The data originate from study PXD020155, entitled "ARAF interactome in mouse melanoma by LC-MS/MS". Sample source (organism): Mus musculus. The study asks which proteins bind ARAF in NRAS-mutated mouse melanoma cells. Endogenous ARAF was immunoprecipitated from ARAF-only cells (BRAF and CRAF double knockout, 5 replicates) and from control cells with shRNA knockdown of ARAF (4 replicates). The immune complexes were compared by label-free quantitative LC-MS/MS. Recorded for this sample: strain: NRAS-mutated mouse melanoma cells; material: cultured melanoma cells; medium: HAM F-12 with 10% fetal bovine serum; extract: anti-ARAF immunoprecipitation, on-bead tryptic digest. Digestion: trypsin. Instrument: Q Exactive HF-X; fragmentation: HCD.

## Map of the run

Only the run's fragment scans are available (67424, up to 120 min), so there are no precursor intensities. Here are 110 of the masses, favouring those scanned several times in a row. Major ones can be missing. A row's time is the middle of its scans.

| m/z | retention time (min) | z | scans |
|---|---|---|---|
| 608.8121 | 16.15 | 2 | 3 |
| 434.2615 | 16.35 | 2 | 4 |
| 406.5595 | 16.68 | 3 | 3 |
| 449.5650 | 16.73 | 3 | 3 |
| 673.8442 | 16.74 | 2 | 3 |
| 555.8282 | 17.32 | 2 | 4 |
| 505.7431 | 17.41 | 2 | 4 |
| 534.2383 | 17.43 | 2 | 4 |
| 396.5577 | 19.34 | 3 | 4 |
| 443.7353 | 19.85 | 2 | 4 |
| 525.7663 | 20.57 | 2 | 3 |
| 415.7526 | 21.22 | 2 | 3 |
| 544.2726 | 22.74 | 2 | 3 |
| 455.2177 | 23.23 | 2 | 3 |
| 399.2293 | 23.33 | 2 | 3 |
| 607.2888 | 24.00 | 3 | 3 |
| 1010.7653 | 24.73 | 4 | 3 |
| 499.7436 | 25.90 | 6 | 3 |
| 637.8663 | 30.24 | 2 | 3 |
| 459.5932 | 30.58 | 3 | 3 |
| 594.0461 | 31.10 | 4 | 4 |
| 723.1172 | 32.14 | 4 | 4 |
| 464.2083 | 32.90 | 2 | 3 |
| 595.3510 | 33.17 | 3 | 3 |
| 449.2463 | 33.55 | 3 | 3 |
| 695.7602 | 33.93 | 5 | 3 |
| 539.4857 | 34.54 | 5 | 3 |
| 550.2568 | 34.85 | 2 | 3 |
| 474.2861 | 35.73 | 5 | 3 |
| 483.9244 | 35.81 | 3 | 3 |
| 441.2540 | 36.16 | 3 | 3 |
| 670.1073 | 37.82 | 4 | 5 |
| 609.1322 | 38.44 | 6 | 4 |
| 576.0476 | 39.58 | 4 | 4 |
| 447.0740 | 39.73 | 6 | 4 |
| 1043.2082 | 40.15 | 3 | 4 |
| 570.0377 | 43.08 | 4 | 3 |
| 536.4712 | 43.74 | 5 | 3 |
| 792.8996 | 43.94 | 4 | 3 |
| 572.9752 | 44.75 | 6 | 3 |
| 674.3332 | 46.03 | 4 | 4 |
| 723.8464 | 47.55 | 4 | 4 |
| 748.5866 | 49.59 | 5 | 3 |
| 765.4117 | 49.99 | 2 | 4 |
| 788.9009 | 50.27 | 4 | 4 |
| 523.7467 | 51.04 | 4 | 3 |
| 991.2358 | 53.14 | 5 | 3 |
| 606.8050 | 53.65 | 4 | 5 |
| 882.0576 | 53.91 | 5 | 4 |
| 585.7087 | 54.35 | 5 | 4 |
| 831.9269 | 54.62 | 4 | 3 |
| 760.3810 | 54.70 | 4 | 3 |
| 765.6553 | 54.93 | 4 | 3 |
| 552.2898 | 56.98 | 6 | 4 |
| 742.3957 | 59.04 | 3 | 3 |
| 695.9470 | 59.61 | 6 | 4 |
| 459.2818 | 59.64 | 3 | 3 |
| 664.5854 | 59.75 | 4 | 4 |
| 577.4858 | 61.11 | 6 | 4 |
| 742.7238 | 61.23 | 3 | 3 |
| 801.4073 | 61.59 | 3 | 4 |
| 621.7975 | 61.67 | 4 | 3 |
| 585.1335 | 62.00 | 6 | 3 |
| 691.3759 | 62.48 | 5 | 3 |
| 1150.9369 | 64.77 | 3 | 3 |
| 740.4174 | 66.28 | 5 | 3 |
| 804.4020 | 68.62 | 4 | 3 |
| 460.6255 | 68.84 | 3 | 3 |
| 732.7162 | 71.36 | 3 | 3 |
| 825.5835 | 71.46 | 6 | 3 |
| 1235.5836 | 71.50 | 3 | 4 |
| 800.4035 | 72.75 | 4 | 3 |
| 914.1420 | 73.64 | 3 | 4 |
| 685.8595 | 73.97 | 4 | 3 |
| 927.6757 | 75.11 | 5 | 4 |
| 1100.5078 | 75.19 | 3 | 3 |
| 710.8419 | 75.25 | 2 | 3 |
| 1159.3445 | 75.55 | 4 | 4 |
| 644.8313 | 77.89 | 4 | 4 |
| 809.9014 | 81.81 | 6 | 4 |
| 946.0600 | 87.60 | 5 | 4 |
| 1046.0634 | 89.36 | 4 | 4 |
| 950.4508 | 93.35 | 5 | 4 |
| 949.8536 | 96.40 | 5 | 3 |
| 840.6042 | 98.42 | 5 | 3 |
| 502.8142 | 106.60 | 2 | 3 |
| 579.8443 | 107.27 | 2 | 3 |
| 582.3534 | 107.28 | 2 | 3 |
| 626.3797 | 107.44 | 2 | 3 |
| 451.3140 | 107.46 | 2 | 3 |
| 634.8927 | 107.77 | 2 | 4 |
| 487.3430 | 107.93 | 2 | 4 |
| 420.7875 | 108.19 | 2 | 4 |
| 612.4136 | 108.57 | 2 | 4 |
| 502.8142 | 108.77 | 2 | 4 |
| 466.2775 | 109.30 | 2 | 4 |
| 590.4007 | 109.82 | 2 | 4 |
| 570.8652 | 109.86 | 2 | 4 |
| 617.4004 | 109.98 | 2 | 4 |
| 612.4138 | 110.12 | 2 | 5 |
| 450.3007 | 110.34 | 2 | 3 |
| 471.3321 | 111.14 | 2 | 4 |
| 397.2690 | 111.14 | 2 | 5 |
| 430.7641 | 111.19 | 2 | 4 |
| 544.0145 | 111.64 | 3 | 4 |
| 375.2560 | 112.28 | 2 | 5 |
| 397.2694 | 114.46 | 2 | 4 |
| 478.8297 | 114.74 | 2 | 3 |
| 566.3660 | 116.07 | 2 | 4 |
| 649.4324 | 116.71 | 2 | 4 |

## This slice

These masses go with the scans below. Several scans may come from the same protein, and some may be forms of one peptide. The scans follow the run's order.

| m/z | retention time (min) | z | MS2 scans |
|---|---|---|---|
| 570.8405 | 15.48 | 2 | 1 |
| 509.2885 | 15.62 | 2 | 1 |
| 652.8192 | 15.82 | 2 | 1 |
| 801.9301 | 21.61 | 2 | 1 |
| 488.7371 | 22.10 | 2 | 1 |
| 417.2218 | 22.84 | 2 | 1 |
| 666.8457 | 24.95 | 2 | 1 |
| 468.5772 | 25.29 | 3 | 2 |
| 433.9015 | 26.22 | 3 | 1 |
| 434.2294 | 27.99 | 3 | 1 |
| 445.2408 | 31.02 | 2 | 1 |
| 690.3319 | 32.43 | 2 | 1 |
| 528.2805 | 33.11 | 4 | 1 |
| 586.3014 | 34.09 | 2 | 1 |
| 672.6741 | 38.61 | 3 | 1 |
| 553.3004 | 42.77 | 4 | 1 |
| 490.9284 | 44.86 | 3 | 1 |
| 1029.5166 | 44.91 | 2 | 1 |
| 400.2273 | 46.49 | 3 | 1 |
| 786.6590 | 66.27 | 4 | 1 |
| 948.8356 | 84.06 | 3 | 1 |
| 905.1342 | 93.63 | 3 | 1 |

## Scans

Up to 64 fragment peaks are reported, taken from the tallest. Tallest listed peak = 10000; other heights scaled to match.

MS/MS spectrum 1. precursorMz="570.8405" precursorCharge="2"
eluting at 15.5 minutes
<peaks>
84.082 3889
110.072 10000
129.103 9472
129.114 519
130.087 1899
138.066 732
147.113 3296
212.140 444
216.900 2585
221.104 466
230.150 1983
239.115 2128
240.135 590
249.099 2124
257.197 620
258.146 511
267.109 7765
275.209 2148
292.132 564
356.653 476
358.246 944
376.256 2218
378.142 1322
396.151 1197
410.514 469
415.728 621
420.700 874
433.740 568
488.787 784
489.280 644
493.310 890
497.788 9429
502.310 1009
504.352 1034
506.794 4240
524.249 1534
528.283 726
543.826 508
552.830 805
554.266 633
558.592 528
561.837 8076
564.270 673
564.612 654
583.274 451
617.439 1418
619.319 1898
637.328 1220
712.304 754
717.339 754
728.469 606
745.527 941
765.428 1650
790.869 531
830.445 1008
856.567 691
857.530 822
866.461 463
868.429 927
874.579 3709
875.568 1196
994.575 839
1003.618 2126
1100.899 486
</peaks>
Match: HETAKVVTKK
Probability correct: 0.99
Source protein: Gag-Pol polyprotein (gag-pro-pol, G4V4Z1)
Assignments: 84.082 -> Imm-K-17; 110.072 -> Imm-H; 129.103 -> y1-18; 130.087 -> y1-17; 147.113 -> y1; 212.140 -> internal TK-18; 230.150 -> internal TK; 239.115 -> a2; 249.099 -> b2-18; 257.197 -> y2-18; 267.109 -> b2; 275.209 -> y2; 358.246 -> y3-18; 376.256 -> y3; 433.740 -> b8^2; 488.787 -> b9-18^2; 489.280 -> b9-17^2; 493.310 -> y9-18^2; 497.788 -> b9^2; 502.310 -> y9^2; 561.837 -> prec-18^2; 765.428 -> b7; 856.567 -> y8-18; 874.579 -> y8; 994.575 -> b9; 1003.618 -> y9

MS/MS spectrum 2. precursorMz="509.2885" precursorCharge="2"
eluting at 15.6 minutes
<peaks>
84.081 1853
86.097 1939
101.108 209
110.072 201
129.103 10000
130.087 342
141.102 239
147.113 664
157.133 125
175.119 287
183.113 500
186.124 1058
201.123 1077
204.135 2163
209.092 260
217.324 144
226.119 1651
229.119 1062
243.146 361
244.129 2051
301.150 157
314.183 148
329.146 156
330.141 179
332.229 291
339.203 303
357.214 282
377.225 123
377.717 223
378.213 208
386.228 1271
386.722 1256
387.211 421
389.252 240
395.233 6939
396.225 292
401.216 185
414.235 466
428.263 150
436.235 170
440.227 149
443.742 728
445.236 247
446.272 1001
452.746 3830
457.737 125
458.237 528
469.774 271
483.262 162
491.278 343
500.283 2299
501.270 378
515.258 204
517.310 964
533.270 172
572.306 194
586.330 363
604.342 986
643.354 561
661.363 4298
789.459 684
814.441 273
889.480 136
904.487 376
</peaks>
Match: LDKGSAGGKGK
Probability correct: 0.99
Source protein: Treacle protein (Tcof1, O08784)
Assignments: 84.081 -> Imm-K-17; 86.097 -> Imm-L/I; 101.108 -> Imm-K; 129.103 -> y1-18; 130.087 -> y1-17; 147.113 -> y1; 186.124 -> y2-18; 201.123 -> a2; 204.135 -> y2; 229.119 -> b2; 243.146 -> internal GGK; 244.129 -> internal DK; 301.150 -> internal DKG; 314.183 -> internal AGGK; 332.229 -> y3; 339.203 -> b3-18; 357.214 -> b3; 386.228 -> y9-18^2; 386.722 -> y9-17^2; 389.252 -> y4; 395.233 -> y9^2; 396.225 -> b4-18; 414.235 -> b4; 436.235 -> b10^2; 443.742 -> y10-18^2; 446.272 -> y5; 452.746 -> y10^2; 483.262 -> b5-18; 500.283 -> prec-18^2; 501.270 -> b5; 517.310 -> y6; 572.306 -> b6; 586.330 -> y7-18; 604.342 -> y7; 643.354 -> y8-18; 661.363 -> y8; 789.459 -> y9; 814.441 -> b9; 904.487 -> y10

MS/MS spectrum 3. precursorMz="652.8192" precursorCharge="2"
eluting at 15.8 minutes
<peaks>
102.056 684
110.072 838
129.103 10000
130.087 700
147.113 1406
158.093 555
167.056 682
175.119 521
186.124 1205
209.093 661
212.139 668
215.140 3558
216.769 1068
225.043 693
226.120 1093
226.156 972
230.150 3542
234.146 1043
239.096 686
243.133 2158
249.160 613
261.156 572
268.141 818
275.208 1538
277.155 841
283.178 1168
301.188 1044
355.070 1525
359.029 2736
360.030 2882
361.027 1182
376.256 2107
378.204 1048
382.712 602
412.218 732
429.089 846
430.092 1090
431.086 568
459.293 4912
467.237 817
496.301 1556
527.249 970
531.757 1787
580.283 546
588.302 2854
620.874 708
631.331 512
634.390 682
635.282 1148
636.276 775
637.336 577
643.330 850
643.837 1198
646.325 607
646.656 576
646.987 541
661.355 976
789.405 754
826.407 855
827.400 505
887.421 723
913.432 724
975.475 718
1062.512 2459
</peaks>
Match: LESGEQSDPKSK
Probability correct: 0.99
Source protein: Treacle protein (Tcof1, O08784)
Assignments: 102.056 -> Imm-E; 129.103 -> y1-18; 130.087 -> y1-17; 147.113 -> y1; 215.140 -> a2; 234.146 -> y2; 243.133 -> b2; 459.293 -> y4; 527.249 -> b10-18^2; 531.757 -> y10^2; 643.330 -> y6-18; 661.355 -> y6; 789.405 -> y7; 975.475 -> y9; 1062.512 -> y10

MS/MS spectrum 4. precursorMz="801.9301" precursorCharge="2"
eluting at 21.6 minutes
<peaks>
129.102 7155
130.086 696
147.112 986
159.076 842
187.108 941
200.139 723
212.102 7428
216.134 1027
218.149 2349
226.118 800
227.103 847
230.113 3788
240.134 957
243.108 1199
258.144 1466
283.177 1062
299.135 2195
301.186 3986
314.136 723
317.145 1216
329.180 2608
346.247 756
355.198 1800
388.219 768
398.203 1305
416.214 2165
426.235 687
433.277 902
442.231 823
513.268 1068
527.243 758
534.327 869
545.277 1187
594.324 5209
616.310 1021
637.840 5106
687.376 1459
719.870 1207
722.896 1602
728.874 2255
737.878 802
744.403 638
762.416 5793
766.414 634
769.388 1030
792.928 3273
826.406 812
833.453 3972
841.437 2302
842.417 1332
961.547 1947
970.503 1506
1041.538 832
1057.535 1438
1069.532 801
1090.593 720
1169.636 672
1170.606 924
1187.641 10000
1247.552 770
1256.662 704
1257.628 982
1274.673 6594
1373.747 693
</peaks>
Match: ASAVSPEKAPMTSKAK
Probability correct: 0.99
Source protein: Treacle protein (Tcof1, O08784)
Assignments: 129.102 -> y1-18; 130.086 -> y1-17; 147.112 -> y1; 159.076 -> b2; 187.108 -> internal VS; 200.139 -> y2-18; 212.102 -> b3-18; 216.134 -> internal SK; 218.149 -> y2; 227.103 -> internal PE; 230.113 -> b3; 240.134 -> internal EK-18; 258.144 -> internal EK; 301.186 -> a4; 314.136 -> internal SPE; 329.180 -> b4; 346.247 -> y3; 355.198 -> internal PEK; 388.219 -> a5; 398.203 -> b5-18; 416.214 -> b5; 426.235 -> internal PEKA; 433.277 -> y4; 442.231 -> internal SPEK; 513.268 -> b6; 534.327 -> y5; 545.277 -> internal PMTSK; 594.324 -> y11^2; 616.310 -> internal PMTSKA; 637.840 -> y12^2; 687.376 -> y13^2; 719.870 -> b15-18^2; 722.896 -> y14^2; 728.874 -> b15^2; 744.403 -> y7-18; 762.416 -> y7; 766.414 -> y15^2; 792.928 -> prec-18^2; 833.453 -> y8; 841.437 -> b9; 961.547 -> y9; 1041.538 -> a11; 1069.532 -> b11; 1090.593 -> y10; 1169.636 -> y11-18; 1170.606 -> y11-17; 1187.641 -> y11; 1256.662 -> y12-18; 1274.673 -> y12; 1373.747 -> y13

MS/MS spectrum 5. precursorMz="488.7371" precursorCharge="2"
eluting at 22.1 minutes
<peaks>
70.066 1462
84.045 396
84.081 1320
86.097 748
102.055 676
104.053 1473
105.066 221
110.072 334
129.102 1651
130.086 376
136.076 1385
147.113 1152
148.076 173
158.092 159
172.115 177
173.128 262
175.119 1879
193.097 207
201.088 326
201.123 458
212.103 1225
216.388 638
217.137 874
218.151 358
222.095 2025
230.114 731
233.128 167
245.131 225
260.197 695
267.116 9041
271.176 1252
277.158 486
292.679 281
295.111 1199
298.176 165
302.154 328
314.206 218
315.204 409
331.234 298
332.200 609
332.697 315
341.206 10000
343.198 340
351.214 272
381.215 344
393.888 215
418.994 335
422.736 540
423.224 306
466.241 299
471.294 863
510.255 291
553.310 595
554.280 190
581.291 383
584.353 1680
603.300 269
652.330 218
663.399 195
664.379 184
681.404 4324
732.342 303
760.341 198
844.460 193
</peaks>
Match: MLEHYQR
Probability correct: 0.90
Source protein: NEDD4-binding protein 2-like 2 (N4bp2, F8VQG7)
Assignments: 84.045 -> Imm-E-18; 86.097 -> Imm-L/I; 102.055 -> Imm-E; 104.053 -> Imm-M; 110.072 -> Imm-H; 136.076 -> Imm-Y; 158.092 -> y1-17; 175.119 -> y1; 217.137 -> a2; 245.131 -> b2; 302.154 -> y4^2; 466.241 -> y3; 603.300 -> y4; 732.342 -> y5

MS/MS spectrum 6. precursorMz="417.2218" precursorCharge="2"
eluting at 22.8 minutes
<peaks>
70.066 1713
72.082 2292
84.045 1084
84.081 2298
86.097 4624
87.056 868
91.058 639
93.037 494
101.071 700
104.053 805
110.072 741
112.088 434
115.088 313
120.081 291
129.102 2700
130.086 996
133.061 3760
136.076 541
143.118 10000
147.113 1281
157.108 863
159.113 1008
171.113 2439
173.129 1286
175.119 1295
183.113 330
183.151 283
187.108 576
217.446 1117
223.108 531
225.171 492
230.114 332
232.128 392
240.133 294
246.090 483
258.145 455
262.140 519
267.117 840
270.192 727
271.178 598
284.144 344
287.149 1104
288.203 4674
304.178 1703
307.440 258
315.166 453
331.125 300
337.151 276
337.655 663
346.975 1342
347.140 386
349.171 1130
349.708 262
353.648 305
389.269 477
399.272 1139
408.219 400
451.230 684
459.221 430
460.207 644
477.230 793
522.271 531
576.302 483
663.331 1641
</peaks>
Match: GLSVQSDK
Probability correct: 0.99
Source protein: NEDD4-binding protein 2-like 2 (N4bp2, F8VQG7)
Assignments: 72.082 -> Imm-V; 84.045 -> Imm-Q-17; 84.081 -> Imm-K-17; 86.097 -> Imm-L/I; 101.071 -> Imm-Q; 129.102 -> y1-18; 130.086 -> y1-17; 143.118 -> a2; 147.113 -> y1; 159.113 -> internal SV-28; 171.113 -> b2; 187.108 -> internal SV; 230.114 -> y4-18^2; 240.133 -> b3-18; 258.145 -> b3; 262.140 -> y2; 315.166 -> internal SVQ; 331.125 -> internal QSD; 349.171 -> y3; 408.219 -> prec-18^2; 459.221 -> y4-18; 460.207 -> y4-17; 477.230 -> y4; 576.302 -> y5; 663.331 -> y6

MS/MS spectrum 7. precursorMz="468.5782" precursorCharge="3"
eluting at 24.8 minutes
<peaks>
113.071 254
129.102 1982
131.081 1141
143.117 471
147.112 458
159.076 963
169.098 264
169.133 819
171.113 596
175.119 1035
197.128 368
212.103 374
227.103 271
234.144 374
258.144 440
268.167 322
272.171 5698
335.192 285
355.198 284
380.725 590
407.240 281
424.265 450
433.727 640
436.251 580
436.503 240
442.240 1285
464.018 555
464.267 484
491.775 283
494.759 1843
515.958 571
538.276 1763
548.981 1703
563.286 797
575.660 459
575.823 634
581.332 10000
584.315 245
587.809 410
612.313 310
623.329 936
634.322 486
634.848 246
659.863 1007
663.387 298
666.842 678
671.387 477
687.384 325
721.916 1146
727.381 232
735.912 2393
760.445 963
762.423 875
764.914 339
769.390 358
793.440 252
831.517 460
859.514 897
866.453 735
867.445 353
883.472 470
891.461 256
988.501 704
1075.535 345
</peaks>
Against scan 4, the neutral mass is about 199.13 Da lighter. The peaks in common include that scan's b2 and y1. Moved by the same mass: that scan's y4 to 234.144 (y2 here), y5 to 335.192 (y3 here), y7 to 563.286 (y5 here), y8 to 634.322 (y6 here), y9 to 762.423 (y7 here).
Match: ASAVSPEKAPMTSK
Probability correct: 0.99
Source protein: Treacle protein (Tcof1, O08784)
Assignments: 129.102 -> y1-18; 131.081 -> a2; 147.112 -> y1; 159.076 -> b2; 212.103 -> b3-18; 234.144 -> y2; 258.144 -> internal SAV; 335.192 -> y3; 355.198 -> internal PEK; 494.759 -> y9^2; 538.276 -> y10^2; 563.286 -> y5; 587.809 -> y11^2; 623.329 -> y12^2; 634.322 -> y6; 666.842 -> y13^2; 762.423 -> y7; 891.461 -> y8; 988.501 -> y9; 1075.535 -> y10

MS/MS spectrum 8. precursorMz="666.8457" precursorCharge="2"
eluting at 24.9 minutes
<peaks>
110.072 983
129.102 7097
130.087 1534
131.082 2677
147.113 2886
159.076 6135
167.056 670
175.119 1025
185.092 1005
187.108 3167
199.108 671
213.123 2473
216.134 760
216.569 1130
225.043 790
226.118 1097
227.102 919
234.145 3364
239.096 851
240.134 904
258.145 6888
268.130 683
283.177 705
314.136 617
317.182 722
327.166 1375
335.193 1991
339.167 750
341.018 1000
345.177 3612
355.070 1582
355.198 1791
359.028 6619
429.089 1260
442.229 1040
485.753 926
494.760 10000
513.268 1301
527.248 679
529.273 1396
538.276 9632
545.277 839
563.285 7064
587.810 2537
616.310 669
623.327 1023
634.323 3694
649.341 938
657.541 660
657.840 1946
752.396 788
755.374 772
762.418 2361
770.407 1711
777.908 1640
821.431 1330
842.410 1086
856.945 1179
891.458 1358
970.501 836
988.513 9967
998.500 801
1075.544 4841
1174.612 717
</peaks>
Relative to scan 7, the neutral mass is about 71.04 Da lighter. Shared peaks include scan 7's y7, y8, y9, y9^2, y10, y10^2, y11^2 and y12^2.
Match: SAVSPEKAPMTSK
Probability correct: 0.99
Source protein: Treacle protein (Tcof1, O08784)
Assignments: 129.102 -> y1-18; 130.087 -> y1-17; 131.082 -> a2; 147.113 -> y1; 159.076 -> b2; 185.092 -> internal SP; 187.108 -> internal VS; 199.108 -> internal PE-28; 216.134 -> y2-18; 227.102 -> internal PE; 234.145 -> y2; 240.134 -> b3-18; 258.145 -> b3; 314.136 -> internal SPE; 317.182 -> y3-18; 327.166 -> b4-18; 335.193 -> y3; 345.177 -> b4; 355.198 -> internal PEK; 442.229 -> b5; 485.753 -> y9-18^2; 494.760 -> y9^2; 529.273 -> y10-18^2; 538.276 -> y10^2; 545.277 -> y5-18; 563.285 -> y5; 587.810 -> y11^2; 616.310 -> y6-18; 623.327 -> y12^2; 634.323 -> y6; 657.840 -> prec-18^2; 752.396 -> b8-18; 762.418 -> y7; 770.407 -> b8; 891.458 -> y8; 970.501 -> y9-18; 988.513 -> y9; 998.500 -> b10; 1075.544 -> y10; 1174.612 -> y11

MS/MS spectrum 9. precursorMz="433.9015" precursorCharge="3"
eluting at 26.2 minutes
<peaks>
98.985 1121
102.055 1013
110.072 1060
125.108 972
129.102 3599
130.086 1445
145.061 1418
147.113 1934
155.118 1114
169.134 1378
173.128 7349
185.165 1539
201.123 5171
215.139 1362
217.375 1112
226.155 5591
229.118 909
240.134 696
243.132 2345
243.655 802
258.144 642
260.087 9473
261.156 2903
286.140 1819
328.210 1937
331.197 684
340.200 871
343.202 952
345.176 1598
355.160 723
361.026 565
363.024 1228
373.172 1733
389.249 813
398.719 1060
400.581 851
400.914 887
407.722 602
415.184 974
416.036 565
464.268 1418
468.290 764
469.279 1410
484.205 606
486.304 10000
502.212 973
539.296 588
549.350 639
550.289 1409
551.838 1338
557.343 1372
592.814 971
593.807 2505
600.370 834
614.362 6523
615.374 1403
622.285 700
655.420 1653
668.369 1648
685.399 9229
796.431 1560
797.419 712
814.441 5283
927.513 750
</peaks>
Match: LSGDLEAGAPKNK
Probability correct: 0.99
Source protein: Treacle protein (Tcof1, O08784)
Assignments: 102.055 -> Imm-E; 129.102 -> y1-18; 130.086 -> y1-17; 145.061 -> internal SG; 147.113 -> y1; 173.128 -> a2; 201.123 -> b2; 215.139 -> internal LE-28; 226.155 -> internal PK; 229.118 -> internal DL; 240.134 -> b3-18; 243.132 -> internal LE; 243.655 -> y4^2; 258.144 -> b3; 260.087 -> internal SGD; 261.156 -> y2; 286.140 -> internal GDL; 340.200 -> internal PKN; 343.202 -> y7^2; 345.176 -> a4; 355.160 -> b4-18; 373.172 -> b4; 389.249 -> y3; 398.719 -> y8-18^2; 407.722 -> y8^2; 415.184 -> internal GDLE; 464.268 -> y9^2; 468.290 -> y4-18; 469.279 -> y4-17; 486.304 -> y4; 550.289 -> y11^2; 557.343 -> y5; 593.807 -> y12^2; 614.362 -> y6; 668.369 -> y7-17; 685.399 -> y7; 796.431 -> y8-18; 797.419 -> y8-17; 814.441 -> y8; 927.513 -> y9

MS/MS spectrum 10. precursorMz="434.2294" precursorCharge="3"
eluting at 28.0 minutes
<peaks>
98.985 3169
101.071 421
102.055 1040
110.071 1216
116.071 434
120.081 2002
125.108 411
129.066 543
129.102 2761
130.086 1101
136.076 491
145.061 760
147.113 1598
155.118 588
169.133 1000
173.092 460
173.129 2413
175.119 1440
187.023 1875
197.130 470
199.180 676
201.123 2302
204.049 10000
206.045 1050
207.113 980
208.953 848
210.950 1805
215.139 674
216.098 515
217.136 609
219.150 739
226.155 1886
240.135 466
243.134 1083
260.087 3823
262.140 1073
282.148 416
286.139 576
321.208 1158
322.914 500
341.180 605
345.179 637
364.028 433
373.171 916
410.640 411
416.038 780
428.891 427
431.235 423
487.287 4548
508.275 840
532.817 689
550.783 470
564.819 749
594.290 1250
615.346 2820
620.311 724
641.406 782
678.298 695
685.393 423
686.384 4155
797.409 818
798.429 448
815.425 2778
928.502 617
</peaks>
Against scan 9, the neutral mass is about 0.98 Da heavier. The peaks in common include scan 9's b2, b4 and y1. Moved by the same mass: scan 9's y2 to 262.140, y4 to 487.287, y6 to 615.346, y7 to 686.384, y8 to 815.425.
Match: LSGDLEAGAPKN[Deamidated]K
Probability correct: 0.99
Source protein: Treacle protein (Tcof1, O08784)
Assignments: 102.055 -> Imm-E; 129.102 -> y1-18; 130.086 -> y1-17; 147.113 -> y1; 173.129 -> a2; 201.123 -> b2; 240.135 -> b3-18; 260.087 -> internal SGD; 262.140 -> y2; 286.139 -> internal GDL; 341.180 -> internal PKN[Deamidated]; 345.179 -> a4; 373.171 -> b4; 487.287 -> y4; 550.783 -> y11^2; 615.346 -> y6; 686.384 -> y7; 797.409 -> y8-18; 815.425 -> y8; 928.502 -> y9

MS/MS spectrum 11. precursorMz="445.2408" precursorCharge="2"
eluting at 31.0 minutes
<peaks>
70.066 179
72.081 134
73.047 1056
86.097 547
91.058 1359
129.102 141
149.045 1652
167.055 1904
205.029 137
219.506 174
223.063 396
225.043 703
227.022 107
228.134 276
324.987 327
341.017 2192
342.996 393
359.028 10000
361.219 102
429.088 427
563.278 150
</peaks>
Match: INVSDSVR
Probability correct: 0.90
Source protein: NEDD4-binding protein 2-like 2 (N4bp2, F8VQG7)
Assignments: 72.081 -> Imm-V; 86.097 -> Imm-L/I; 228.134 -> b2; 361.219 -> y3; 563.278 -> y5

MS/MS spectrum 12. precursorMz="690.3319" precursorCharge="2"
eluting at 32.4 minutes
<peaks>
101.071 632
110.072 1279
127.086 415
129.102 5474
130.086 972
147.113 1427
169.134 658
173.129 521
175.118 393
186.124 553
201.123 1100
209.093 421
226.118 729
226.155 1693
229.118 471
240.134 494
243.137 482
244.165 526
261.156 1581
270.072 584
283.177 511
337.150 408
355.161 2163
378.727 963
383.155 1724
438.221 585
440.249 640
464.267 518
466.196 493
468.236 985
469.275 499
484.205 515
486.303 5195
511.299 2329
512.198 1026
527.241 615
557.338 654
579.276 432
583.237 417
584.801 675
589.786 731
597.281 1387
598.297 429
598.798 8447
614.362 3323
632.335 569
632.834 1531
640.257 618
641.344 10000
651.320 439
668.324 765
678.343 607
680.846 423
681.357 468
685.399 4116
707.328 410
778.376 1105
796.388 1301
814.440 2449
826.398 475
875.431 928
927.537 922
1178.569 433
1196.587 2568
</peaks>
Compared with scan 9, this peptide measures about 79.97 Da heavier. Shared peaks include scan 9's y1, y2, y4, y5, y6, y7, y8 and y9^2.
Match: LS[Phospho]GDLEAGAPKNK
Probability correct: 0.75
Close rivals: another sequence or form - 0.25
Source protein: Treacle protein (Tcof1, O08784), if the peptide is right
Assignments: 129.102 -> y1-18; 130.086 -> y1-17; 147.113 -> y1; 201.123 -> internal DL-28; 226.118 -> internal GAP; 226.155 -> internal PK; 229.118 -> internal DL; 240.134 -> b3-98; 261.156 -> y2; 355.161 -> b4-98; 464.267 -> y9^2; 469.275 -> y4-17; 486.303 -> y4; 557.338 -> y5; 584.801 -> y12-98^2; 614.362 -> y6; 641.344 -> prec-98^2; 668.324 -> b7-98; 685.399 -> y7; 796.388 -> b9-98; 814.440 -> y8

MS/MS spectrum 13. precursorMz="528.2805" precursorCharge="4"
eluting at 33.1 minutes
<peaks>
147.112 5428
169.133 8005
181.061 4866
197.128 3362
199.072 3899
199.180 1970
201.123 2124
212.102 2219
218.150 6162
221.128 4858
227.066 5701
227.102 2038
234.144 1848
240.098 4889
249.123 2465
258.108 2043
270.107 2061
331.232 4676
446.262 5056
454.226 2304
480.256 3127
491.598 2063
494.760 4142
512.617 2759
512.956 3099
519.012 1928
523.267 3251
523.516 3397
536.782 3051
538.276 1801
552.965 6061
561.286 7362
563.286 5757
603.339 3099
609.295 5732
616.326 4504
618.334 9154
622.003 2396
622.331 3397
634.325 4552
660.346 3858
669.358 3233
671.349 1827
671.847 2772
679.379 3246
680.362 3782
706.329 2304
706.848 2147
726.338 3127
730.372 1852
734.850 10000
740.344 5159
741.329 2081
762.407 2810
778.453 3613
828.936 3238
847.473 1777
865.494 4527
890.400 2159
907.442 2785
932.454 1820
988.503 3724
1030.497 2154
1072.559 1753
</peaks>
Against scan 7, the neutral mass is about 706.38 Da heavier. Shared peaks include that scan's y1, y2, y5, y6, y7, y9, y9^2 and y10^2.
Match: EQPVPRASAVSPEKAPMTSK
Probability correct: 0.90
Source protein: Treacle protein (Tcof1, O08784)
Assignments: 147.112 -> y1; 234.144 -> y2; 240.098 -> b2-18; 258.108 -> b2; 454.226 -> b4; 494.760 -> y9^2; 538.276 -> y10^2; 552.965 -> y16^3; 563.286 -> y5; 618.334 -> y18^3; 634.325 -> y6; 730.372 -> b14-17^2; 762.407 -> y7; 828.936 -> y16^2; 988.503 -> y9

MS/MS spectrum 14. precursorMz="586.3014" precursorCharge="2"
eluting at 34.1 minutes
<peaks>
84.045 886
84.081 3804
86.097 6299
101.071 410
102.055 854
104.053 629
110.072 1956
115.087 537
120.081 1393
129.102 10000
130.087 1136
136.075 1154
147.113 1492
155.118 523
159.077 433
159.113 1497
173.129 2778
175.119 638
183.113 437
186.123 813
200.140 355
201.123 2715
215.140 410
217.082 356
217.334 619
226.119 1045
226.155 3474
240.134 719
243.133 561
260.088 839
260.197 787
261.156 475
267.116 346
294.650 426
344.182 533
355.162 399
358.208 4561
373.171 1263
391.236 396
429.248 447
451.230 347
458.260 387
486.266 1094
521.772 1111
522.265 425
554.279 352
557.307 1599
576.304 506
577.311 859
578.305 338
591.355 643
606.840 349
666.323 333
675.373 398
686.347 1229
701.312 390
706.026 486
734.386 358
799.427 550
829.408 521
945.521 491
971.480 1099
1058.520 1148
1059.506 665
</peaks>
Relative to scan 9, the neutral mass is about 128.09 Da lighter. Recurring here: that scan's b2 and b4. Moved by the same mass: scan 9's y3 to 261.156 (y2 here), y4 to 358.208 (y3 here), y5 to 429.248 (y4 here), y6 to 486.266 (y5 here), y7 to 557.307 (y6 here).
Match: LSGDLEAGAPKN
Probability correct: 0.99
Source protein: Treacle protein (Tcof1, O08784)
Assignments: 84.045 -> Imm-E-18; 84.081 -> Imm-K-17; 86.097 -> Imm-L/I; 102.055 -> Imm-E; 173.129 -> a2; 183.113 -> b2-18; 201.123 -> b2; 226.119 -> internal GAP; 240.134 -> b3-18; 260.088 -> internal SGD; 261.156 -> y2; 355.162 -> b4-18; 358.208 -> y3; 373.171 -> b4; 429.248 -> y4; 486.266 -> y5; 557.307 -> y6; 686.347 -> b7; 799.427 -> y8; 971.480 -> y10; 1058.520 -> y11

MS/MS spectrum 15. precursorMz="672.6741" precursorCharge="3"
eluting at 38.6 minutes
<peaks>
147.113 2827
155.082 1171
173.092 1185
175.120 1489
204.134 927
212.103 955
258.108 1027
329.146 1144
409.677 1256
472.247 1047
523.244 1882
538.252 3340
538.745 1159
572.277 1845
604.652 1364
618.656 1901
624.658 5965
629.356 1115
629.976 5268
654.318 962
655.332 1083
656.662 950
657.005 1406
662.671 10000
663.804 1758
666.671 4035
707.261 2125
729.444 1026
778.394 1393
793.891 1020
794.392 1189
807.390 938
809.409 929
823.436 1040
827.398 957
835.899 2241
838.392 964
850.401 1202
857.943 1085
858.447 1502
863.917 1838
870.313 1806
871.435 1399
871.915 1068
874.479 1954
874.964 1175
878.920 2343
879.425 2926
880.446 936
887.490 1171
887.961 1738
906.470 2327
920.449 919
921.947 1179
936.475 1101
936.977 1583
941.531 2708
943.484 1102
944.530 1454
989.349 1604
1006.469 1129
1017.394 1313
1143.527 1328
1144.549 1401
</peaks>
Match: GSPGPQGAKEKPDGELLGIK and a calcium ion in place of two protons (+37.947 Da), position not fixed by the fragments
Probability correct: 0.40
Close rivals: another sequence or form - 0.60
Source protein: Treacle protein (Tcof1, O08784), if the peptide is right
Assignments: 147.113 -> y1; 538.252 -> b11^2; 624.658 -> y18^3; 663.804 -> b14-18^2; 666.671 -> prec-18^3; 729.444 -> y7; 850.401 -> b17^2; 878.920 -> b18^2; 879.425 -> y17-17^2; 887.961 -> y17^2; 936.475 -> y18^2; 936.977 -> y18^2 isotope; 941.531 -> y9

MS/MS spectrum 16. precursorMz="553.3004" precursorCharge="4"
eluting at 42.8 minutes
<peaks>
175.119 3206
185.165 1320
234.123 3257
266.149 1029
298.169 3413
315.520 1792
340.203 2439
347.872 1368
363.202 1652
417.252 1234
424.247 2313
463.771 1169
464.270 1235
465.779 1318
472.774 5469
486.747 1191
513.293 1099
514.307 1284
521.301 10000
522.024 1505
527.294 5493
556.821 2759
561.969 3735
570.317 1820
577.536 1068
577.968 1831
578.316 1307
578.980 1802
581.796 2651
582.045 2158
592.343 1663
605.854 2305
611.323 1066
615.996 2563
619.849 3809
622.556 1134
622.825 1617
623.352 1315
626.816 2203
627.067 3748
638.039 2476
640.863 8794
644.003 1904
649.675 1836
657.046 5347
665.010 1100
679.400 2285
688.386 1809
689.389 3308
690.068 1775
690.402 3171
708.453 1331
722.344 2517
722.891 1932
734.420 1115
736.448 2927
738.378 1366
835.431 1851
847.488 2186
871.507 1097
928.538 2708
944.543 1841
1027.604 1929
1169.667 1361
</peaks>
Match: RLAADGRGLQTVHINENFAK
Probability correct: 0.90
Source protein: SNW domain-containing protein 1 (Snw1, Q9CSN1)
Assignments: 486.747 -> y8^2; 527.294 -> b5; 561.969 -> y15^3; 570.317 -> b11^2; 615.996 -> b17^3; 619.849 -> b12^2; 665.010 -> b18^3; 688.386 -> b13^2; 722.344 -> y6; 835.431 -> y7
Likely co-fragmented peptide: AAVGPARLPPPAAPPPAPPPGRR/4 at m/z 553.32, with 175.119 -> y1; 679.400 -> y6; 736.448 -> b8; 847.488 -> y8; 944.543 -> y9; 1027.604 -> b11

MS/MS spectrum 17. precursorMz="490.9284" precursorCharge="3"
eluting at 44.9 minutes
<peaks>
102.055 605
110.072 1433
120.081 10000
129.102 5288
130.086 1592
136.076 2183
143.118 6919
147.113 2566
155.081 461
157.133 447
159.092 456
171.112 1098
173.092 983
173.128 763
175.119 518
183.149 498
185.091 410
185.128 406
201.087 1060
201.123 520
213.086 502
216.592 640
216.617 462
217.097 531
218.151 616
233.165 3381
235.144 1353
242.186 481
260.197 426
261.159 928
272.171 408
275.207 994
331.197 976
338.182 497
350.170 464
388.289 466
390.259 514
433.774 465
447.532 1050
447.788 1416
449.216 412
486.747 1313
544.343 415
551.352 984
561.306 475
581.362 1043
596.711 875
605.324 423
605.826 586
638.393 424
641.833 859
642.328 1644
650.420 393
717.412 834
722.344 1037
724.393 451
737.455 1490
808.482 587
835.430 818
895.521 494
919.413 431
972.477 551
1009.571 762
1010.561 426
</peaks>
Relative to scan 16, this peptide measures about 739.41 Da lighter. Shared peaks include scan 16's y6, y7 and y8^2.
Match: GLQTVHINENFAK
Probability correct: 0.99
Source protein: SNW domain-containing protein 1 (Snw1, Q9CSN1)
Assignments: 102.055 -> Imm-E; 110.072 -> Imm-H; 120.081 -> Imm-F; 129.102 -> y1-18; 130.086 -> y1-17; 143.118 -> a2; 147.113 -> y1; 171.112 -> b2; 201.123 -> y2-17; 218.151 -> y2; 338.182 -> internal TVH; 486.747 -> y8^2; 641.833 -> y11-18^2; 642.328 -> y11-17^2; 722.344 -> y6; 835.430 -> y7
Likely co-fragmented peptide: FLAENSASVYIKK/3 at m/z 490.60, with 261.159 -> b2; 275.207 -> y2; 388.289 -> y3; 551.352 -> y4; 650.420 -> y5; 737.455 -> y6; 895.521 -> y8; 1009.571 -> y9

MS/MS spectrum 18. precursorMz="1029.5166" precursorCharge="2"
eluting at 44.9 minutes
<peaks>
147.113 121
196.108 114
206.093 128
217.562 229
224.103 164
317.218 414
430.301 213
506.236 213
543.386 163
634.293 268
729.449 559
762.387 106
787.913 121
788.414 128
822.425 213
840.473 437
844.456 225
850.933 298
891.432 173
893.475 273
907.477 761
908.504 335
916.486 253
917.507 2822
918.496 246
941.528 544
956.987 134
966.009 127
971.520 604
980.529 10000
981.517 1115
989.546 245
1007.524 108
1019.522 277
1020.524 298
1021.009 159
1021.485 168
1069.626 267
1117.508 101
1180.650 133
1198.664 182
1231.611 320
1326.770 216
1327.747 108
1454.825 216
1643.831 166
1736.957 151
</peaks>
Match: GS[Phospho]PGPQGAKEKPDGELLGIK
Probability correct: 0.95
Source protein: Treacle protein (Tcof1, O08784)
Assignments: 147.113 -> y1; 224.103 -> b3-98; 317.218 -> y3; 430.301 -> y4; 506.236 -> b6-98; 543.386 -> y5; 634.293 -> b8-98; 729.449 -> y7; 762.387 -> b9-98; 822.425 -> b17-98^2; 840.473 -> y16^2; 850.933 -> b18-98^2; 891.432 -> b10-98; 907.477 -> b19-98^2; 908.504 -> y18-18^2; 917.507 -> y18^2; 941.528 -> y9; 980.529 -> prec-98^2; 1019.522 -> b11-98; 1020.524 -> prec-18^2; 1021.009 -> prec-17^2; 1069.626 -> y10; 1117.508 -> b11; 1180.650 -> y11-18; 1198.664 -> y11; 1231.611 -> b13-98; 1326.770 -> y12; 1454.825 -> y14; 1643.831 -> b17-98; 1736.957 -> y17

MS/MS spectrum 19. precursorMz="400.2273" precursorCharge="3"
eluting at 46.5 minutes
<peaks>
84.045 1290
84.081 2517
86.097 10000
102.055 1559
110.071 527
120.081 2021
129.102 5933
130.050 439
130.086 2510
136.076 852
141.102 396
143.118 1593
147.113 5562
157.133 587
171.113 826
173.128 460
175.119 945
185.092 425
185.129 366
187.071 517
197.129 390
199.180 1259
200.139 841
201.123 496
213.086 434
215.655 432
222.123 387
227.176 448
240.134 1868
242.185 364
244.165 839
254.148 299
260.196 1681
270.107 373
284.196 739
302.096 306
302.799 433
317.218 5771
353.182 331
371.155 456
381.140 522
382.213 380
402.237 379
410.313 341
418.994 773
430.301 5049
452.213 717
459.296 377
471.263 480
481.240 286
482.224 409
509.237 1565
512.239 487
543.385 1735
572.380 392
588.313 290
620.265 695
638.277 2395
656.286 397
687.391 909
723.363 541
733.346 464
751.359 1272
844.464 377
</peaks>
Against scan 18, this peptide measures about 859.36 Da lighter. Shared peaks include that scan's y1, y3, y4 and y5.
Match: EKPDGELLGIK
Probability correct: 0.99
Source protein: Treacle protein (Tcof1, O08784)
Assignments: 84.045 -> Imm-E-18; 84.081 -> Imm-K-17; 86.097 -> Imm-L/I; 102.055 -> a1; 129.102 -> y1-18; 130.086 -> y1-17; 143.118 -> internal LG-28; 147.113 -> y1; 171.113 -> internal LG; 185.092 -> internal PD-28; 187.071 -> internal GE; 199.180 -> internal LL-28; 213.086 -> internal PD; 215.655 -> y4^2; 227.176 -> internal LL; 240.134 -> b2-18; 242.185 -> y2-18; 260.196 -> y2; 270.107 -> internal PDG; 284.196 -> internal LLG; 302.096 -> internal DGE; 317.218 -> y3; 430.301 -> y4; 452.213 -> b4-18; 471.263 -> y9^2; 509.237 -> b5-18; 543.385 -> y5; 638.277 -> b6-18; 656.286 -> b6; 751.359 -> b7-18

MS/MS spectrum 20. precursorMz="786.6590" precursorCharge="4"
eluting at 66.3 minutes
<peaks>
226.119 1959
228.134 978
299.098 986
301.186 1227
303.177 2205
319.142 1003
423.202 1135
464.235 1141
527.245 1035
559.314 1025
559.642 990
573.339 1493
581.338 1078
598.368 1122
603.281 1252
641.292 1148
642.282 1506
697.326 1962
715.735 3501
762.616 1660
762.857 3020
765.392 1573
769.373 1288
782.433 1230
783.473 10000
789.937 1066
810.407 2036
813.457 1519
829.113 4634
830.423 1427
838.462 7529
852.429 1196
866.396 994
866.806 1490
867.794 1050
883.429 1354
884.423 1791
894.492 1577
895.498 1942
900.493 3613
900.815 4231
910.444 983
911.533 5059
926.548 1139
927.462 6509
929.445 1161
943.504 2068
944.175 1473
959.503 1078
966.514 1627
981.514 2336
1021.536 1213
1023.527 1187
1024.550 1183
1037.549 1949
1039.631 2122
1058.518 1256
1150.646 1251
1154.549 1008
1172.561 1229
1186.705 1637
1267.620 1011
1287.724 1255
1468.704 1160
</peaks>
Match: SNNETLPDRQAELPGAYTFKQPLSLTPR
Probability correct: 0.90
Source protein: NEDD4-binding protein 2-like 2 (N4bp2, F8VQG7)
Assignments: 226.119 -> internal QP; 299.098 -> b3-17; 559.314 -> y15^3; 573.339 -> y5; 641.292 -> b6-18; 697.326 -> internal PDRQAE; 783.473 -> y7; 789.937 -> y14^2; 829.113 -> y22^3; 838.462 -> y15^2; 866.806 -> y23^3; 900.493 -> y24^3; 911.533 -> y8; 943.504 -> y25^3; 981.514 -> y26^3; 1039.631 -> y9; 1172.561 -> b21-17^2; 1186.705 -> y10; 1468.704 -> b13

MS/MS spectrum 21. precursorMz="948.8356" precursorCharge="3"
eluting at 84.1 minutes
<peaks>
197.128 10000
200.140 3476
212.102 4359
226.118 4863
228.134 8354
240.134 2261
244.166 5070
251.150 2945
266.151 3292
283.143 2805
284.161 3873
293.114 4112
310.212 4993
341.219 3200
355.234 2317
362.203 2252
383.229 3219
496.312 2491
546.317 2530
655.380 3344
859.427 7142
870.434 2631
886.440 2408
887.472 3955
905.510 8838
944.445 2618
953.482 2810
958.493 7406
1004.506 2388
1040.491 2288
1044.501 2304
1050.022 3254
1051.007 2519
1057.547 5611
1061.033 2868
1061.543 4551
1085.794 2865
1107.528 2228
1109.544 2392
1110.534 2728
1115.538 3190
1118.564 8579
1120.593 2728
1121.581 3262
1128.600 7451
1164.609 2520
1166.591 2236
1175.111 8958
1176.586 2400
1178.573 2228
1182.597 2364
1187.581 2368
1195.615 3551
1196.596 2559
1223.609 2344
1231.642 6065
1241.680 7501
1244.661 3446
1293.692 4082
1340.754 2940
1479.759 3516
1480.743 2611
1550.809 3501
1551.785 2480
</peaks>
Match: VSPVIIDNTNLQAWEMKPYVALSQK
Probability correct: 0.99
Source protein: NEDD4-binding protein 2-like 2 (N4bp2, F8VQG7)
Assignments: 266.151 -> b3-18; 284.161 -> b3; 310.212 -> internal PVI; 355.234 -> a4; 362.203 -> y3; 383.229 -> b4; 496.312 -> b5; 546.317 -> y5; 887.472 -> y15-18^2; 905.510 -> y8; 953.482 -> y16^2; 1061.033 -> y18^2; 1061.543 -> y18^2 isotope; 1109.544 -> y19-18^2; 1118.564 -> y19^2; 1166.591 -> y20-17^2; 1175.111 -> y20^2; 1176.586 -> b21-18^2; 1231.642 -> y21^2; 1293.692 -> y11; 1479.759 -> y12; 1550.809 -> y13

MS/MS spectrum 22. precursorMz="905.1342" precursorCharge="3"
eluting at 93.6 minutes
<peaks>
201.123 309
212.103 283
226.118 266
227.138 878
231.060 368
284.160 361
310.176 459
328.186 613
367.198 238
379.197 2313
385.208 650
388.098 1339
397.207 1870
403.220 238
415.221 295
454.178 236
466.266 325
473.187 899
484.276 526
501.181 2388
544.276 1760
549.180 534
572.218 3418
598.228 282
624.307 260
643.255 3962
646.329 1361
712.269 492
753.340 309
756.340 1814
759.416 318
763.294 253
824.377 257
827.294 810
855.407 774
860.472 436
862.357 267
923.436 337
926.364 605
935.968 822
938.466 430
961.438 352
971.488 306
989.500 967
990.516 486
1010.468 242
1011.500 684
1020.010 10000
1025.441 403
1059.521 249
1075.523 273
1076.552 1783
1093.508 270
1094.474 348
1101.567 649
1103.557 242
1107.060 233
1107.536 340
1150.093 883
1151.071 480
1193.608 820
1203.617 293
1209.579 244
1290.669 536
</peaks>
Match: [Acetyl]-ALTSFLPAPTQLSQDQLEAEERAR
Probability correct: 0.90
Source protein: SNW domain-containing protein 1 (Snw1, Q9CSN1)
Assignments: 227.138 -> b2; 310.176 -> b3-18; 328.186 -> b3; 367.198 -> internal PAPT; 397.207 -> b4-18; 415.221 -> b4; 544.276 -> b5-18; 935.968 -> y16^2; 971.488 -> y17^2; 1011.500 -> y18-17^2; 1020.010 -> y18^2; 1076.552 -> y19^2; 1101.567 -> y9; 1150.093 -> y20^2; 1193.608 -> y21^2

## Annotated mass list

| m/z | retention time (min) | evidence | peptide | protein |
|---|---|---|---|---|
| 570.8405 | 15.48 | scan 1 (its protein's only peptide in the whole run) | HETAKVVTKK | gag-pro-pol (rests on one peptide) |
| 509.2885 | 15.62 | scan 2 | LDKGSAGGKGK | Tcof1 |
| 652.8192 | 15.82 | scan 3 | LESGEQSDPKSK | Tcof1 |
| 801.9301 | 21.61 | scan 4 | ASAVSPEKAPMTSKAK | Tcof1 |
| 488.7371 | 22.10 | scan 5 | MLEHYQR | N4bp2 |
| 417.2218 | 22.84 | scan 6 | GLSVQSDK | N4bp2 |
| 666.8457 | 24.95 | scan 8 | SAVSPEKAPMTSK | Tcof1 |
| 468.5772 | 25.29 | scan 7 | ASAVSPEKAPMTSK | Tcof1 |
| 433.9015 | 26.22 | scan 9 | LSGDLEAGAPKNK | Tcof1 |
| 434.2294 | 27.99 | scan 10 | LSGDLEAGAPKN[Deamidated]K | Tcof1 |
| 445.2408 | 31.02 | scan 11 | INVSDSVR | N4bp2 |
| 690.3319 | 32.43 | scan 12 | LS[Phospho]GDLEAGAPKNK (uncertain) | Tcof1, if the peptide is right |
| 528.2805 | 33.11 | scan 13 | EQPVPRASAVSPEKAPMTSK | Tcof1 |
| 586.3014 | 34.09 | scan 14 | LSGDLEAGAPKN | Tcof1 |
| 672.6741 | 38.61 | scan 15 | GSPGPQGAKEKPDGELLGIK with a calcium ion in place of two protons (+37.947 Da); the site is not settled (only a guess) | Tcof1, if the peptide is right |
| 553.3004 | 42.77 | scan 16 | RLAADGRGLQTVHINENFAK | Snw1 |
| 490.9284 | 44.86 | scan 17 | GLQTVHINENFAK | Snw1 |
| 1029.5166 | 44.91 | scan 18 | GS[Phospho]PGPQGAKEKPDGELLGIK | Tcof1 |
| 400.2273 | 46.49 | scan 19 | EKPDGELLGIK | Tcof1 |
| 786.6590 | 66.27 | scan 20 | SNNETLPDRQAELPGAYTFKQPLSLTPR | N4bp2 |
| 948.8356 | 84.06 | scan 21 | VSPVIIDNTNLQAWEMKPYVALSQK | N4bp2 |
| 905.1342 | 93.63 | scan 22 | [Acetyl]-ALTSFLPAPTQLSQDQLEAEERAR | Snw1 |

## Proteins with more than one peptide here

- Scans 2, 3, 4, 7, 8, 9, 10, 13, 14, 18 and 19: 10 peptides of Treacle protein (Tcof1, O08784). These scans cover residues 1190-1202, 1206-1227 and 1230-1272 of its 1320 residues. Scans 12 and 15 may belong here too.
- Scans 5, 6, 11, 20 and 21: 5 peptides of NEDD4-binding protein 2-like 2 (N4bp2, F8VQG7). These scans cover residues 431-455, 492-498, 729-736, 943-950 and 1140-1167 of its 1678 residues.
- Scans 16, 17 and 22: 3 peptides of SNW domain-containing protein 1 (Snw1, Q9CSN1). These scans cover residues 2-25 and 267-286 of its 536 residues.